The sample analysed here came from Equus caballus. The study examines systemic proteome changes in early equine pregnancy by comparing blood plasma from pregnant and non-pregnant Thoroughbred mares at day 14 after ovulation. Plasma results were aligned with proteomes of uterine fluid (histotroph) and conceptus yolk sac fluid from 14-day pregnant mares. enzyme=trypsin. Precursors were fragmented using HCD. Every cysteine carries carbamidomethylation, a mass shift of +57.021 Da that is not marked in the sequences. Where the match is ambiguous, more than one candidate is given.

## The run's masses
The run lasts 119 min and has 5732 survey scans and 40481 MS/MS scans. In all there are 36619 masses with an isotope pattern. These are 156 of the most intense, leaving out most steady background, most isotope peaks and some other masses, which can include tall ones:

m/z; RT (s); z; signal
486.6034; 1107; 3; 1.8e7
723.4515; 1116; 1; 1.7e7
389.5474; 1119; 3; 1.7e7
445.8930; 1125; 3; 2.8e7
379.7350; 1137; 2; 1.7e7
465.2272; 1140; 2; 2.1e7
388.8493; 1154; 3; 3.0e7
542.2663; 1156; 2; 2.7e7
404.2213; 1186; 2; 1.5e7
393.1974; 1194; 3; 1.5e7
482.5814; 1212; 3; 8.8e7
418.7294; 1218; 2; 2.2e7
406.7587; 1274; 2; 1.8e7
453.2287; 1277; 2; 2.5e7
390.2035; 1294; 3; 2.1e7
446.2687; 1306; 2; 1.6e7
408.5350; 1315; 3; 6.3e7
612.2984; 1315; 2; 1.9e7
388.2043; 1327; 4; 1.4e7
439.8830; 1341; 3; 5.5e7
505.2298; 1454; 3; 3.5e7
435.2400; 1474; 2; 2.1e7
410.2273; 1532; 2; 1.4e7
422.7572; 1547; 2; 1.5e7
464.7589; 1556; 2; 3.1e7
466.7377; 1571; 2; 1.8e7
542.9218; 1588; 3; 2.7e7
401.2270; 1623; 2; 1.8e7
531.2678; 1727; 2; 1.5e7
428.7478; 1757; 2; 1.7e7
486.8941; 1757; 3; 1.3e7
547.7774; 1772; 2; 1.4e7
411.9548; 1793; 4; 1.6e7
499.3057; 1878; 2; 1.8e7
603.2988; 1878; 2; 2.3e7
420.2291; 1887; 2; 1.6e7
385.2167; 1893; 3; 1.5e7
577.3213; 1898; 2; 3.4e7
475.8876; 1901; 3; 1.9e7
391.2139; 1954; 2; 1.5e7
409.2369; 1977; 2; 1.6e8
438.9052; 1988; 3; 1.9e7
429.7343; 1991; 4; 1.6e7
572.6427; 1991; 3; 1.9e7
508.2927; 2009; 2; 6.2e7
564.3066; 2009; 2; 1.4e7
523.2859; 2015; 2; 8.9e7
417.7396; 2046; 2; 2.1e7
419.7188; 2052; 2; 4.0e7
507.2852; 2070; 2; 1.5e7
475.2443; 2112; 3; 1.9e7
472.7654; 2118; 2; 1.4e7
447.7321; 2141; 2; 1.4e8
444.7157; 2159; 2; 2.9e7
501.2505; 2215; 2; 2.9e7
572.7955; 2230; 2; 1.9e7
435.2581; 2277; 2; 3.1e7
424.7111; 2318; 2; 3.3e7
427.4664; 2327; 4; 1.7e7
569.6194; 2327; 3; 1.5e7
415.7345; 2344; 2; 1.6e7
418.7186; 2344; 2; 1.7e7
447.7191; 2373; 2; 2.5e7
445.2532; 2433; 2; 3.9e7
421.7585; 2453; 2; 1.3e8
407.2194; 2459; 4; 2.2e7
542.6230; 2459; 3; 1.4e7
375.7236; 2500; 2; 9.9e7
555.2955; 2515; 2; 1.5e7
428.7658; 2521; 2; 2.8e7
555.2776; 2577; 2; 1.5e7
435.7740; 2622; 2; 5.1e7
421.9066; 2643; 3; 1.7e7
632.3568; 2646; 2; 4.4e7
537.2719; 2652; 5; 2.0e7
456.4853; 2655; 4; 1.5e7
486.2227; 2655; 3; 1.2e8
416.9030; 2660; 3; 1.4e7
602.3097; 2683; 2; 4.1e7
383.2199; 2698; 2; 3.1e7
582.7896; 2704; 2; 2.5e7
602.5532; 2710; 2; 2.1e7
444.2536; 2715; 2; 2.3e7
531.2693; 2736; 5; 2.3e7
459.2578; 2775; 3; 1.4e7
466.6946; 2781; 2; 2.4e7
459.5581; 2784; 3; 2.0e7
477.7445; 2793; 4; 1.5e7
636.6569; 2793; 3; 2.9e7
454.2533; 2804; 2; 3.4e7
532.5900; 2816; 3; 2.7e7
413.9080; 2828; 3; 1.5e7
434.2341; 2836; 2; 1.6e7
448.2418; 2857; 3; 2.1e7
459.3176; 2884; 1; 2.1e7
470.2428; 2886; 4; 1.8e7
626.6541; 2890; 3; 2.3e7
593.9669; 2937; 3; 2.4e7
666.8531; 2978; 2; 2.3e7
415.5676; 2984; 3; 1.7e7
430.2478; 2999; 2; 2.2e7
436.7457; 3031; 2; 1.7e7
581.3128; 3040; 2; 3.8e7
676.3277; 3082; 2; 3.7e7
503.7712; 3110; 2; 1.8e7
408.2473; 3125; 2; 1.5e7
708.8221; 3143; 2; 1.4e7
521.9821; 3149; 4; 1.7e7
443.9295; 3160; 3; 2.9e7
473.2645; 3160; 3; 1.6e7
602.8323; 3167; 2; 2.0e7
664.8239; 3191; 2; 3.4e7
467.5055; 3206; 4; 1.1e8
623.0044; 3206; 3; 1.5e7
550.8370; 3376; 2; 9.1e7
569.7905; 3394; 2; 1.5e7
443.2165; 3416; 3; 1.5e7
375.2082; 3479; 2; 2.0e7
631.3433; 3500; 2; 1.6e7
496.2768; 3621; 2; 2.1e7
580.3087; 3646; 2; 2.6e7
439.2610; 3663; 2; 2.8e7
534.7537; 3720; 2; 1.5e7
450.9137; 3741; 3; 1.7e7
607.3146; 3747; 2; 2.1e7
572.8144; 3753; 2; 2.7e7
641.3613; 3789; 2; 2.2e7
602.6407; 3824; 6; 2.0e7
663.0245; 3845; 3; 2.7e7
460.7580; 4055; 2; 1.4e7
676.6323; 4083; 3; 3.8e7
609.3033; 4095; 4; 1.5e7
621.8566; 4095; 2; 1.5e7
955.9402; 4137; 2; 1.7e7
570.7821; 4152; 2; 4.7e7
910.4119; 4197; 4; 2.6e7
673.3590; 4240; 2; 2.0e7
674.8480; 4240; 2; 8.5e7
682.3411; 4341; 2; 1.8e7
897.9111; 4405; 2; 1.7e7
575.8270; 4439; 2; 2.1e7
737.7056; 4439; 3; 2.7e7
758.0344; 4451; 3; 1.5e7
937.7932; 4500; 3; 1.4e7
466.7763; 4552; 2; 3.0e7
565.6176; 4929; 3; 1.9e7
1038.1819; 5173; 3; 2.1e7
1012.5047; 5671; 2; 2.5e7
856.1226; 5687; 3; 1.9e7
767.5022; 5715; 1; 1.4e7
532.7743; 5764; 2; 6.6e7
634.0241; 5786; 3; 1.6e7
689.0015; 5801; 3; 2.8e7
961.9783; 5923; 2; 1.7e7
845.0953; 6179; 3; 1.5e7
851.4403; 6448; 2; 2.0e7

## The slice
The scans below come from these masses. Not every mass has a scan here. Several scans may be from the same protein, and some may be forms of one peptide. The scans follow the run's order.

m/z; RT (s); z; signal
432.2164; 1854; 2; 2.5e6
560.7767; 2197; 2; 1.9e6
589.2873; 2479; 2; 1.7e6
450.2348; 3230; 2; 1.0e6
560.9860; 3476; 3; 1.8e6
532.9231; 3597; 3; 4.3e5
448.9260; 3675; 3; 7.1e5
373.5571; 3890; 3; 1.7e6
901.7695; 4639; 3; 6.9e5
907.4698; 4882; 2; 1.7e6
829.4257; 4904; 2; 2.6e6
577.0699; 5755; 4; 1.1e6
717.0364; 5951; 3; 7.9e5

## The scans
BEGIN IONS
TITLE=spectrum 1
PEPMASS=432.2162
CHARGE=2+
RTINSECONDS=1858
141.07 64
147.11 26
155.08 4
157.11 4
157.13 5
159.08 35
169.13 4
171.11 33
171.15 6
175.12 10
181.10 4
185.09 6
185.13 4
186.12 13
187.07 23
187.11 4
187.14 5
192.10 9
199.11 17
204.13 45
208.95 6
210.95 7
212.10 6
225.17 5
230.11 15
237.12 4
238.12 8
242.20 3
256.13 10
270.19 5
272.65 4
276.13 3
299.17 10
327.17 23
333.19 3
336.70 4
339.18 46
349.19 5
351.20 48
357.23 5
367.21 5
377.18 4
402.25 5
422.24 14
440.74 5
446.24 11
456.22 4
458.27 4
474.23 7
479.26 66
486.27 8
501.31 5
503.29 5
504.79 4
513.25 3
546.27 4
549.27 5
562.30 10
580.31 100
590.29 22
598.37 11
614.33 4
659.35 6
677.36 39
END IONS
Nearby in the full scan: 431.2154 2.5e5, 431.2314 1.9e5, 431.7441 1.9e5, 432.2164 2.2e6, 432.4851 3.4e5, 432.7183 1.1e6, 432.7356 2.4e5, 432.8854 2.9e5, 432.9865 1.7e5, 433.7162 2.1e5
Peak assignments:
* 147.11 = y1
* 159.08 = a2
* 171.11 = int PT-CO
* 181.10 = int PT-H2O
* 186.12 = y2-H2O
* 187.07 = b2
* 187.11 = y2-NH3
* 199.11 = int PT
* 204.13 = y2
* 212.10 = int TGA-H2O
* 230.11 = int TGA
* 256.13 = a3
* 276.13 = int GAF
* 327.17 = int PTGA
* 333.19 = y3-H2O
* 339.18 = y7²⁺
* 351.20 = y3
* 377.18 = int TGAF
* 422.24 = y4
* 474.23 = int PTGAF
* 479.26 = y5
* 562.30 = y6-H2O
* 580.31 = y6
* 659.35 = y7-H2O
* 677.36 = y7
Suggested sequence: ADPTGAFGK (99%)
From: Peroxiredoxin-5 (A0A9L0TGT9)

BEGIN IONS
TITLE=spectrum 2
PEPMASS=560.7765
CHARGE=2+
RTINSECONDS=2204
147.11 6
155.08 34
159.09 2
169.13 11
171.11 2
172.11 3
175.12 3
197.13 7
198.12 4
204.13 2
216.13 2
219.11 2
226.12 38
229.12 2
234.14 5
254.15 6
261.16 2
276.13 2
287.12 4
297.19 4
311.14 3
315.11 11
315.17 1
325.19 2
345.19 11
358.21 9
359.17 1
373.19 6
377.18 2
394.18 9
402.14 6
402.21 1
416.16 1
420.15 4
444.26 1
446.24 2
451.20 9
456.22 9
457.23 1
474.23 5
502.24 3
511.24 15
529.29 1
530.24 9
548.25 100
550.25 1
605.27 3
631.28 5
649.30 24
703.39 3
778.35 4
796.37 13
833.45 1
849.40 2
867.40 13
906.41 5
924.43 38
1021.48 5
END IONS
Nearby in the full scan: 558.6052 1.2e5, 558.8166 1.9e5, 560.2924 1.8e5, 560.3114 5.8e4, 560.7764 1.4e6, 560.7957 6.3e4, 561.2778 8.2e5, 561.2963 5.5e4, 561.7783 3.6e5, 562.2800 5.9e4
Peak assignments:
* 147.11 = y1
* 155.08 = int PG
* 169.13 = a2
* 197.13 = b2
* 216.13 = y2-H2O
* 219.11 = int AF
* 226.12 = int PGA
* 234.14 = y2
* 254.15 = b3
* 276.13 = int GAF
* 297.19 = a4
* 315.11 = int PGC
* 325.19 = b4
* 373.19 = int PGAF
* 377.18 = int GAFT
* 394.18 = y3
* 402.14 = int PGCS
* 416.16 = int TPGC
* 451.20 = y4
* 474.23 = int PGAFT
* 502.24 = y10-H2O²⁺
* 511.24 = y10²⁺
* 530.24 = y5-H2O
* 548.25 = y5
* 631.28 = y6-H2O
* 649.30 = y6
* 778.35 = y7-H2O
* 796.37 = y7
* 849.40 = y8-H2O
* 867.40 = y8
* 906.41 = y9-H2O
* 924.43 = y9
* 1021.48 = y10
Suggested sequence: VPGAFTPGCSK (99%)
From: Peroxiredoxin-5 (A0A9L0TGT9)

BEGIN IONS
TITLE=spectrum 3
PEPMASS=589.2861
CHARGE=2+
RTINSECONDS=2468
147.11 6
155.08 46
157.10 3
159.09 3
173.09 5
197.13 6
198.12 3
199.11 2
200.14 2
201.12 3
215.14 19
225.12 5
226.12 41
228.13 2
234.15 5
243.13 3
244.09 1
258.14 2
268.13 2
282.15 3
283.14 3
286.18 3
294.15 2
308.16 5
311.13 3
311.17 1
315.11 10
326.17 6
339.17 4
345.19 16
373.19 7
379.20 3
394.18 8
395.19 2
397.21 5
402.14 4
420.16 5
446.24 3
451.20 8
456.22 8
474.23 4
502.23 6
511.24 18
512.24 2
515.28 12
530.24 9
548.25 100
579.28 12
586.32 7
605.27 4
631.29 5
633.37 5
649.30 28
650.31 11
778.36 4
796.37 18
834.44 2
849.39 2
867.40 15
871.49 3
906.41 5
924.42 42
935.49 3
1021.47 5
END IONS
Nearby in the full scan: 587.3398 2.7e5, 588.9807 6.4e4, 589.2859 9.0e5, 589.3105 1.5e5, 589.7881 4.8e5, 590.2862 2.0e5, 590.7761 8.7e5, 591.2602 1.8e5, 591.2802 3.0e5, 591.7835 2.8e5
Compared with scan 2, this peptide measures about 57.02 Da heavier. The peaks in common include that scan's y4, y5, y6, y7, y8, y9, y10 and y10²⁺. Moved by the same mass: that scan's b3 to 311.17 (b4 here).
Peak assignments:
* 147.11 = y1
* 155.08 = int PG
* 157.10 = b2
* 197.13 = int VP
* 199.11 = int TP
* 226.12 = int PGA
* 234.15 = y2
* 311.17 = b4
* 315.11 = int PGC
* 373.19 = int PGAF
* 394.18 = y3
* 402.14 = int PGCS
* 451.20 = y4
* 474.23 = int PGAFT
* 502.23 = y10-H2O²⁺
* 511.24 = y10²⁺
* 530.24 = y5-H2O
* 548.25 = y5
* 631.29 = y6-H2O
* 649.30 = y6
* 778.36 = y7-H2O
* 796.37 = y7
* 849.39 = y8-H2O
* 867.40 = y8
* 906.41 = y9-H2O
* 924.42 = y9
* 1021.47 = y10
Suggested sequence: GVPGAFTPGCSK (99%)
From: Peroxiredoxin-5 (A0A9L0TGT9)

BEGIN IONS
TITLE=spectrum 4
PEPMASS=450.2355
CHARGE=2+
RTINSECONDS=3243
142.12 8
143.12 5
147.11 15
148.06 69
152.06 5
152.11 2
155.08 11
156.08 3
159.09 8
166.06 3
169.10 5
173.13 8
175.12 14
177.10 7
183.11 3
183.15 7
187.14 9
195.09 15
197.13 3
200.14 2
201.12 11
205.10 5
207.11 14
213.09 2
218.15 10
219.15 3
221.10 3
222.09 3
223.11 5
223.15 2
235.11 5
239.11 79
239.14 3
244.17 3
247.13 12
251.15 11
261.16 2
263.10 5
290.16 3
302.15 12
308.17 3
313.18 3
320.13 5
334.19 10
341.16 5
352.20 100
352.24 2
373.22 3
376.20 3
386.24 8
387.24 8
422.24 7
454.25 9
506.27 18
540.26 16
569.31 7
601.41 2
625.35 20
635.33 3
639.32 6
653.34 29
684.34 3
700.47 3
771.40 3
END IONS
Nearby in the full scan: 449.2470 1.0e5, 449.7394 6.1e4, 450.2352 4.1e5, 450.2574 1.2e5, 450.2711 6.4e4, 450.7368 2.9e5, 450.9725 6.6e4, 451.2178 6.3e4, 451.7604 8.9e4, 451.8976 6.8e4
Peak assignments:
* 148.06 = y1
* 155.08 = int PG
* 177.10 = int GF-CO
* 205.10 = int GF
* 221.10 = b2-H2O
* 223.15 = int HL-CO
* 239.11 = b2
* 247.13 = y2
* 251.15 = int HL
* 302.15 = int PGF
* 334.19 = b3-H2O
* 352.20 = b3
* 506.27 = b5
* 625.35 = a6
* 635.33 = b6-H2O
* 653.34 = b6
Suggested sequence: THLPGFVE (98%)
From: Peroxiredoxin-5 (A0A9L0TGT9)

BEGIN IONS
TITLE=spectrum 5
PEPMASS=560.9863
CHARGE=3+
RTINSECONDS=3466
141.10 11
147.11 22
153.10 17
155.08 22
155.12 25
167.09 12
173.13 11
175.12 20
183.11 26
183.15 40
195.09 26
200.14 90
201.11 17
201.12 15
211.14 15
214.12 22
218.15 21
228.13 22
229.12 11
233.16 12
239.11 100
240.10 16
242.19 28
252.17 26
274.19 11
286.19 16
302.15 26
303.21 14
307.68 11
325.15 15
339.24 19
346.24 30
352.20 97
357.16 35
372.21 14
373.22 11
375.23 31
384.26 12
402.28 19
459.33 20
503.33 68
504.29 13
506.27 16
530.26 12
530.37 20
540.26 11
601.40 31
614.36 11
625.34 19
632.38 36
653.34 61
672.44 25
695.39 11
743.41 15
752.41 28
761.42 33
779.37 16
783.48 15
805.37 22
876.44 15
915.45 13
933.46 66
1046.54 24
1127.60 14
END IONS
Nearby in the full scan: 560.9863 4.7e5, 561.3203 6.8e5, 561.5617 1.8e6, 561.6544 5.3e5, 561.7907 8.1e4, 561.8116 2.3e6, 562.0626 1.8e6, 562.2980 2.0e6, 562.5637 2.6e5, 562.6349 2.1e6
Relative to scan 4, the neutral mass is about 781.48 Da heavier. Shared peaks include that scan's b2, b3, b5 and b6.
Peak assignments:
* 147.11 = y1
* 200.14 = y2-H2O
* 201.12 = y2-NH3
* 214.12 = int AAA
* 218.15 = y2
* 239.11 = b2
* 302.15 = int PGF
* 346.24 = y3
* 352.20 = b3
* 384.26 = int AALK
* 459.33 = y4
* 506.27 = b5
* 530.26 = int PGFVE
* 530.37 = y5
* 601.40 = y6
* 625.34 = a6
* 653.34 = b6
* 672.44 = y7
* 752.41 = b7
* 783.48 = y8-NH3
Suggested sequence: THLPGFVEQAAALKAK (99%)
From: Peroxiredoxin-5 (A0A9L0TGT9)

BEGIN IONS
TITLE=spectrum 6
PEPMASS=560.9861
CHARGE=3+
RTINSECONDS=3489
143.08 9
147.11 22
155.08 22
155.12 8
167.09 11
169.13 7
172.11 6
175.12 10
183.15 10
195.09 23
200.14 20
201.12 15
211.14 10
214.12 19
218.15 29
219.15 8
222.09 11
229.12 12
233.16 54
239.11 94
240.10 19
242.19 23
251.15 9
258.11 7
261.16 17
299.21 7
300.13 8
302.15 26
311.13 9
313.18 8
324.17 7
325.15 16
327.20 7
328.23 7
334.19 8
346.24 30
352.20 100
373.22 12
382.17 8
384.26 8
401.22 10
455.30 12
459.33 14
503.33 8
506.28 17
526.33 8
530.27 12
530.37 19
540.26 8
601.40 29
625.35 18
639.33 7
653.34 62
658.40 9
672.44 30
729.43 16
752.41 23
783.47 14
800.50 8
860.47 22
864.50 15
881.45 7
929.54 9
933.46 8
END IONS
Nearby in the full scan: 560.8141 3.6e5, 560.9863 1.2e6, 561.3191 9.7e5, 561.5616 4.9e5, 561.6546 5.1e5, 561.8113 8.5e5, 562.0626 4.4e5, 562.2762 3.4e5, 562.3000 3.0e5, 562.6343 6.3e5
Same precursor as scan 5 and at about the same time. Recurring here: scan 5's b7, y1, y2, y3, y4, y5, y6 and y7.
Peak assignments:
* 143.08 = int AA
* 147.11 = y1
* 155.08 = int PG
* 183.15 = int LP-CO
* 200.14 = y2-H2O
* 201.12 = y2-NH3
* 211.14 = int LP
* 214.12 = int AAA
* 218.15 = y2
* 229.12 = int VE
* 239.11 = b2
* 240.10 = int EQ-H2O
* 242.19 = int LK
* 251.15 = int HL
* 258.11 = int EQ
* 302.15 = int PGF
* 327.20 = int AAAL
* 328.23 = y3-H2O
* 334.19 = b3-H2O
* 346.24 = y3
* 352.20 = b3
* 384.26 = int AALK
* 401.22 = int PGFV
* 459.33 = y4
* 506.28 = b5
* 530.27 = int PGFVE
* 530.37 = y5
* 601.40 = y6
* 625.35 = a6
* 653.34 = b6
* 672.44 = y7
* 752.41 = b7
* 783.47 = y8-NH3
* 800.50 = y8
* 881.45 = b8
* 929.54 = y9
Suggested sequence: THLPGFVEQAAALKAK (99%)
From: Peroxiredoxin-5 (A0A9L0TGT9)

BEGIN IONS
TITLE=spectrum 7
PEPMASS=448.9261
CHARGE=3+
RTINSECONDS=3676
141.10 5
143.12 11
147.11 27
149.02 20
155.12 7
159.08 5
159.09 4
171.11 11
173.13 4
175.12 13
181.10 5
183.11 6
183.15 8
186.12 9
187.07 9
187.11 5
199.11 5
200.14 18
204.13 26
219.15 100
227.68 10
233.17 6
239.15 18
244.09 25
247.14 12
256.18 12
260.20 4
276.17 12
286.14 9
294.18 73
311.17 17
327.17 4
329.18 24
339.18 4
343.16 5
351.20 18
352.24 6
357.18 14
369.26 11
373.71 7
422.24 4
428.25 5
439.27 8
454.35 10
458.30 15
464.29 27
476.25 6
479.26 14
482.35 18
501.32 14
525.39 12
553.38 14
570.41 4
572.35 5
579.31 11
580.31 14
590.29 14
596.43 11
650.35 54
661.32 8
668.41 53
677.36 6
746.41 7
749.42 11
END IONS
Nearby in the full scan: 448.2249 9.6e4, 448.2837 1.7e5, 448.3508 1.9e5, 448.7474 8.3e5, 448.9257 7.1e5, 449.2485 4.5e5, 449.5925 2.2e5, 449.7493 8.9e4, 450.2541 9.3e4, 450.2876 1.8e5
Compared with scan 1, the neutral mass is about 481.34 Da heavier. Recurring here: that scan's y1, y2, y3, y4, y5, y6, y7 and y7²⁺. Shifted by that mass: that scan's b2 to 668.41 (b6 here).
Peak assignments:
* 147.11 = y1
* 186.12 = y2-H2O
* 187.11 = y2-NH3
* 204.13 = y2
* 233.17 = b4-NH3²⁺
* 239.15 = b2-NH3
* 256.18 = b2
* 327.17 = int PTGA
* 339.18 = y7²⁺
* 351.20 = y3
* 352.24 = b3-NH3
* 369.26 = b3
* 422.24 = y4
* 454.35 = a4
* 479.26 = y5
* 482.35 = b4
* 525.39 = a5
* 553.38 = b5
* 580.31 = y6
* 668.41 = b6
* 677.36 = y7
Suggested sequence: VRLLADPTGAFGK (99%)
From: Peroxiredoxin-5 (A0A9L0TGT9)
Apparently also in the isolation window: FVADGIFK [z=2] - b2 247.14, y2 294.18, y4 464.29, y5 579.31, y6 650.35, y7 749.42

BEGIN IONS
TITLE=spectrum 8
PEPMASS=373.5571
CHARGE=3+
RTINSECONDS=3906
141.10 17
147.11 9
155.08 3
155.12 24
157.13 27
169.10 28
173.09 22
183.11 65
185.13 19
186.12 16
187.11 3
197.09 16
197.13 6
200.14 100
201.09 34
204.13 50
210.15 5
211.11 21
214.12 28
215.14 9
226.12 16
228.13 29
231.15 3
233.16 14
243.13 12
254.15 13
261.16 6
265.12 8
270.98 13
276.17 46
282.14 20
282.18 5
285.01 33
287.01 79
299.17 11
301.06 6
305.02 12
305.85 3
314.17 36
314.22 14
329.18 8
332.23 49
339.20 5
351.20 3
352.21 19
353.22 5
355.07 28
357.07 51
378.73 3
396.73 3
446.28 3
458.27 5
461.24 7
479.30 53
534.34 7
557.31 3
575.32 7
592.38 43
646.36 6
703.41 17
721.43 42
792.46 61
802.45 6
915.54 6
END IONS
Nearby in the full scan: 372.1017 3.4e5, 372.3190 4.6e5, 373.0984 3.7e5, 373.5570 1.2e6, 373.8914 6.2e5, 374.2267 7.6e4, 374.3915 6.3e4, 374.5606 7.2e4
Peak assignments:
* 147.11 = y1
* 186.12 = a2
* 187.11 = y2-NH3
* 197.09 = b2-NH3
* 204.13 = y2
* 214.12 = b2
* 299.17 = int NLA
* 314.17 = int LAE
* 332.23 = y3
* 352.21 = y6-H2O²⁺
* 396.73 = y7²⁺
* 446.28 = int LFKG
* 458.27 = b8²⁺
* 461.24 = int AELF
* 479.30 = y4
* 592.38 = y5
* 703.41 = y6-H2O
* 721.43 = y6
* 792.46 = y7
* 915.54 = b8
Suggested sequence: VNLAELFKGK (99%)
From: Peroxiredoxin-5 (A0A9L0TGT9)

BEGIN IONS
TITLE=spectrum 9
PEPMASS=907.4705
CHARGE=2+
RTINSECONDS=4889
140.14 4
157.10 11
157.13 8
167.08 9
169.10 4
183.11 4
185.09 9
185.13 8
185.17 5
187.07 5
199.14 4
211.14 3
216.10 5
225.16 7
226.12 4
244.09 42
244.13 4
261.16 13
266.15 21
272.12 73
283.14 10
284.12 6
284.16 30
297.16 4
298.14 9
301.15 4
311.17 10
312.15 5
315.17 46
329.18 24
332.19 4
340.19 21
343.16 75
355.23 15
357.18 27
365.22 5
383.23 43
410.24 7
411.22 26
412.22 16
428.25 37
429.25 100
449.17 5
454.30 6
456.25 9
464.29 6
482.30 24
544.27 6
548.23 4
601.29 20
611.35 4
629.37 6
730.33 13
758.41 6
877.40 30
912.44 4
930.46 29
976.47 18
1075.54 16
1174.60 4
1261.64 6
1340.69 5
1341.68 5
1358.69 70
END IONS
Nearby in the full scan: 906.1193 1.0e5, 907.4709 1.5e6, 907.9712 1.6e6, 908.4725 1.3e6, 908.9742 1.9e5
Peak assignments:
* 157.10 = b2
* 157.13 = int AI-CO
* 167.08 = int PS-H2O
* 169.10 = int PA
* 185.09 = int PS
* 185.13 = int AI
* 187.07 = int DA
* 199.14 = int VV
* 211.14 = int IP
* 244.09 = int GDA
* 244.13 = a3
* 261.16 = y2
* 266.15 = int PSV-H2O
* 272.12 = b3
* 283.14 = int PAN
* 284.12 = int DPA
* 284.16 = int PSV
* 315.17 = y3-NH3
* 332.19 = y3
* 343.16 = b4
* 357.18 = int GDAI
* 383.23 = int PSVV
* 412.22 = y4-NH3
* 428.25 = a5
* 429.25 = y4
* 449.17 = int FEGD
* 456.25 = b5
* 482.30 = int PSVVV
* 544.27 = y5
* 601.29 = y6
* 730.33 = y7
* 877.40 = y8
* 976.47 = y9
* 1075.54 = y10
* 1174.60 = y11
* 1261.64 = y12
* 1340.69 = y13-H2O
* 1341.68 = y13-NH3
* 1358.69 = y13
Suggested sequence: VGDAIPSVVVFEGDPANK (99%)
From: Peroxiredoxin-5 (A0A9L0TGT9)

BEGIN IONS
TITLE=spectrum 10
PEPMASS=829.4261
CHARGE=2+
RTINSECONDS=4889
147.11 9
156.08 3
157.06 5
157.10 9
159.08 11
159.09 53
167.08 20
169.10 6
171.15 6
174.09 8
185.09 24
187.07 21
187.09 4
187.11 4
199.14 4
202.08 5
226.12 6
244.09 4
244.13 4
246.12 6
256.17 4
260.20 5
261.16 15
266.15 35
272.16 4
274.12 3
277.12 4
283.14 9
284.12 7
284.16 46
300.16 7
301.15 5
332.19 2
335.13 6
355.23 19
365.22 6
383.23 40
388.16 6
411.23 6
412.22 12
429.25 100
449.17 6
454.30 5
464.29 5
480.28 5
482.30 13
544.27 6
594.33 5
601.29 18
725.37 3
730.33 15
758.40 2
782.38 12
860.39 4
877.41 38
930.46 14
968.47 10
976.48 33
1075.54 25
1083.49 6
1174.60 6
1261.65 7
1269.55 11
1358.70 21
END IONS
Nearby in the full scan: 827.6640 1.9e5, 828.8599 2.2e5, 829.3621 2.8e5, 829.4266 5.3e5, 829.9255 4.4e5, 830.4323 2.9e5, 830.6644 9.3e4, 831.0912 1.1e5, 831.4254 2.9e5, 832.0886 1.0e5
Relative to scan 9, this peptide measures about 156.09 Da lighter. Shared peaks include scan 9's y6, y7, y8, y9, y10, y11, y12 and y13. Moved by the same mass: scan 9's b4 to 187.07 (b2 here), b5 to 300.16 (b3 here).
Peak assignments:
* 147.11 = y1
* 157.10 = int PS-CO
* 159.08 = a2
* 167.08 = int PS-H2O
* 169.10 = int PA
* 171.15 = int VV-CO
* 185.09 = int PS
* 187.07 = b2
* 187.11 = int SV
* 199.14 = int VV
* 244.13 = y2-NH3
* 261.16 = y2
* 266.15 = int PSV-H2O
* 272.16 = a3
* 277.12 = int FE
* 283.14 = int PAN
* 284.12 = int DPA
* 284.16 = int PSV
* 300.16 = b3
* 332.19 = y3
* 383.23 = int PSVV
* 411.23 = y4-H2O
* 412.22 = y4-NH3
* 429.25 = y4
* 449.17 = int FEGD
* 482.30 = int PSVVV
* 544.27 = y5
* 601.29 = y6
* 730.33 = y7
* 860.39 = y8-NH3
* 877.41 = y8
* 976.48 = y9
* 1075.54 = y10
* 1174.60 = y11
* 1261.65 = y12
* 1358.70 = y13
Suggested sequence: DAIPSVVVFEGDPANK (99%)
From: Peroxiredoxin-5 (A0A9L0TGT9)

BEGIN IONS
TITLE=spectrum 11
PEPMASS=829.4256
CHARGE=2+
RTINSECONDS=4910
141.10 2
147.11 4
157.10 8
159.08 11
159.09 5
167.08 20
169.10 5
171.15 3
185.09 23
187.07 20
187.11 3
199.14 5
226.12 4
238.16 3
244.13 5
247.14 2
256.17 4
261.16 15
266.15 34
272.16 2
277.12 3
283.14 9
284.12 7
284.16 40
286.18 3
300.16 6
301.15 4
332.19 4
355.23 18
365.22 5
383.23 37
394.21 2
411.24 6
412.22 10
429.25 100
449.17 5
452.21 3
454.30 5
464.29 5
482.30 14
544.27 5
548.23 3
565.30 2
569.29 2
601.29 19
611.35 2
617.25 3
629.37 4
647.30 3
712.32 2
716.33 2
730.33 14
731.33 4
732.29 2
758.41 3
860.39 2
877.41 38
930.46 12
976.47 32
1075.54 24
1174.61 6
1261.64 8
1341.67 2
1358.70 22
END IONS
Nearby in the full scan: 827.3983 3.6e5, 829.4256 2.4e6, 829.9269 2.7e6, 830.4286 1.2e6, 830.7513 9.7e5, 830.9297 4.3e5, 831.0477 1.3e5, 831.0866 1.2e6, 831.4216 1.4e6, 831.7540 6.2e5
Same precursor as scan 10 and at about the same time. The peaks in common include that scan's y6, y7, y8, y9, y10, y11, y12 and y13.
Peak assignments:
* 141.10 = int PA-CO
* 147.11 = y1
* 157.10 = int PS-CO
* 159.08 = a2
* 167.08 = int PS-H2O
* 169.10 = int PA
* 171.15 = int VV-CO
* 185.09 = int PS
* 187.07 = b2
* 187.11 = int SV
* 199.14 = int VV
* 244.13 = y2-NH3
* 247.14 = int VF
* 261.16 = y2
* 266.15 = int PSV-H2O
* 272.16 = a3
* 277.12 = int FE
* 283.14 = int PAN
* 284.12 = int DPA
* 284.16 = int PSV
* 286.18 = int SVV
* 300.16 = b3
* 332.19 = y3
* 383.23 = int PSVV
* 411.24 = y4-H2O
* 412.22 = y4-NH3
* 429.25 = y4
* 449.17 = int FEGD
* 482.30 = int PSVVV
* 544.27 = y5
* 565.30 = b6-H2O
* 601.29 = y6
* 730.33 = y7
* 860.39 = y8-NH3
* 877.41 = y8
* 976.47 = y9
* 1075.54 = y10
* 1174.61 = y11
* 1261.64 = y12
* 1341.67 = y13-NH3
* 1358.70 = y13
Suggested sequence: DAIPSVVVFEGDPANK (99%)
From: Peroxiredoxin-5 (A0A9L0TGT9)

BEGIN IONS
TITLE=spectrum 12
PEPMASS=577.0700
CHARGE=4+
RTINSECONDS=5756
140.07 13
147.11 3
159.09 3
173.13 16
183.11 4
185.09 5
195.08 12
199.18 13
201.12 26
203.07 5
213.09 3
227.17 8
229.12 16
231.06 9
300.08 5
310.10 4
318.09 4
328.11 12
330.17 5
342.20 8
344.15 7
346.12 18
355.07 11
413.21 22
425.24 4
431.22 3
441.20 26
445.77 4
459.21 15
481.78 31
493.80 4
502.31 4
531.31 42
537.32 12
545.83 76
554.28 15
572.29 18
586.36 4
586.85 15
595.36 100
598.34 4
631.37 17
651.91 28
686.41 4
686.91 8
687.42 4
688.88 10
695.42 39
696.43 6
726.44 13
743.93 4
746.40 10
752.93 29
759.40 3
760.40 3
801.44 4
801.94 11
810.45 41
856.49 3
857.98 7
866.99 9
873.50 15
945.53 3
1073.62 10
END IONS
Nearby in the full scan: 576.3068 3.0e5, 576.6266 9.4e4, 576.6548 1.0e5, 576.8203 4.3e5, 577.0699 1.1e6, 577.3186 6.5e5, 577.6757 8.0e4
Peak assignments:
* 147.11 = y1
* 173.13 = int SL-CO
* 183.11 = int SL-H2O
* 199.18 = int LL-CO
* 201.12 = int SL
* 203.07 = int DS
* 213.09 = b2-H2O
* 227.17 = int LL
* 229.12 = int DL
* 231.06 = int DD
* 300.08 = int DDS-H2O
* 318.09 = int DDS
* 328.11 = b3-H2O
* 330.17 = int TDL
* 342.20 = int DLL
* 344.15 = int LDD
* 346.12 = b3
* 431.22 = a4
* 441.20 = b4-H2O
* 445.77 = y7²⁺
* 459.21 = b4
* 493.80 = y8-NH3²⁺
* 502.31 = y8²⁺
* 537.32 = y9-NH3²⁺
* 545.83 = y9²⁺
* 554.28 = b5-H2O
* 572.29 = b5
* 586.36 = y10-H2O²⁺
* 586.85 = y10-NH3²⁺
* 595.36 = y10²⁺
* 651.91 = y11²⁺
* 686.41 = y12-H2O²⁺
* 686.91 = y12-NH3²⁺
* 695.42 = y12²⁺
* 726.44 = y6-NH3
* 743.93 = y13-H2O²⁺
* 752.93 = y13²⁺
* 801.44 = y14-H2O²⁺
* 801.94 = y14-NH3²⁺
* 810.45 = y14²⁺
* 857.98 = y15-H2O²⁺
* 866.99 = y15²⁺
* 873.50 = y7-NH3
* 1073.62 = y9-NH3
Suggested sequence: ETDLLLDDSLVSLFGNRRLK via the M+1 peak (99%)
From: Peroxiredoxin-5 (A0A9L0TGT9)

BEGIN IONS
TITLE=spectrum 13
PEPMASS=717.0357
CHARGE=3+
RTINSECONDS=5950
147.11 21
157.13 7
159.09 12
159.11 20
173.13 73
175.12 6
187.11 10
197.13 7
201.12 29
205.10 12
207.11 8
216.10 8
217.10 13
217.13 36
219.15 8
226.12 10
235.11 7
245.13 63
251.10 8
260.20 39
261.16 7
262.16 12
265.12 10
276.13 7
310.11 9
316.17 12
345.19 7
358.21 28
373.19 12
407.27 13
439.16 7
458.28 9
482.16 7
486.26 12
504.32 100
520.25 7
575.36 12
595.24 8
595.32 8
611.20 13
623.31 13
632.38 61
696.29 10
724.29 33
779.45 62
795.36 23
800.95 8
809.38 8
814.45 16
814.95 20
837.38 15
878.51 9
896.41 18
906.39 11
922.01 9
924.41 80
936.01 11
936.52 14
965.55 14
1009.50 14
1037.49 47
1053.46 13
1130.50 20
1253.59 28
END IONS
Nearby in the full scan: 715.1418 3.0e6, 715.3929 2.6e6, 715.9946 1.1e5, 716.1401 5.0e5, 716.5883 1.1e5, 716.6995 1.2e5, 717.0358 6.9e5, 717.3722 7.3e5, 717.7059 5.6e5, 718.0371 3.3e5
Peak assignments:
* 147.11 = y1
* 159.11 = int SV-CO
* 173.13 = a2
* 187.11 = int SV
* 201.12 = b2
* 205.10 = int FG
* 207.11 = int FS-CO
* 217.13 = int PF-CO
* 226.12 = int GAP
* 235.11 = int FS
* 245.13 = int PF
* 260.20 = y2
* 261.16 = int IF
* 276.13 = int FGA
* 310.11 = int GDH
* 316.17 = int APF
* 358.21 = int PFL
* 373.19 = int FGAP
* 407.27 = y3
* 439.16 = int HGDE
* 504.32 = y4
* 575.36 = y5
* 595.32 = a6
* 623.31 = b6
* 632.38 = y6
* 779.45 = y7
* 795.36 = b8
* 878.51 = y8
* 896.41 = a9
* 906.39 = b9-H2O
* 924.41 = b9
* 965.55 = y9
* 1009.50 = a10
* 1037.49 = b10
* 1253.59 = b12-H2O
Suggested sequence: TVIGDHGDEIFSVFGAPFLK (99%)
From: Carboxylic ester hydrolase (LOC100050764, A0A3Q2H8G8)

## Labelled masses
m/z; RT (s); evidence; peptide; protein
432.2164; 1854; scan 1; ADPTGAFGK; Peroxiredoxin-5 (A0A9L0TGT9)
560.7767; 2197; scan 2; VPGAFTPGCSK; Peroxiredoxin-5 (A0A9L0TGT9)
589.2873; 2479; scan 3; GVPGAFTPGCSK; Peroxiredoxin-5 (A0A9L0TGT9)
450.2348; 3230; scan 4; THLPGFVE; Peroxiredoxin-5 (A0A9L0TGT9)
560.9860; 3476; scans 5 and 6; THLPGFVEQAAALKAK; Peroxiredoxin-5 (A0A9L0TGT9)
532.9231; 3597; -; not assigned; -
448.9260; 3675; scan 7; VRLLADPTGAFGK; Peroxiredoxin-5 (A0A9L0TGT9)
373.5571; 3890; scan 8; VNLAELFKGK; Peroxiredoxin-5 (A0A9L0TGT9)
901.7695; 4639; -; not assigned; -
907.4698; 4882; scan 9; VGDAIPSVVVFEGDPANK; Peroxiredoxin-5 (A0A9L0TGT9)
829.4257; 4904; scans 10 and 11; DAIPSVVVFEGDPANK; Peroxiredoxin-5 (A0A9L0TGT9)
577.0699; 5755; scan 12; ETDLLLDDSLVSLFGNRRLK via the M+1 peak; Peroxiredoxin-5 (A0A9L0TGT9)
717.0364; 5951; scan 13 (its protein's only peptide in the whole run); TVIGDHGDEIFSVFGAPFLK; Carboxylic ester hydrolase (A0A3Q2H8G8) (rests on one peptide)

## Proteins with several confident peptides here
- Scans 1, 2, 3, 4, 5, 6, 7, 8, 9, 10, 11 and 12: 10 peptides of Peroxiredoxin-5 (A0A9L0TGT9). These scans cover residues 88-115, 121-148 and 177-209 of its 244 residues.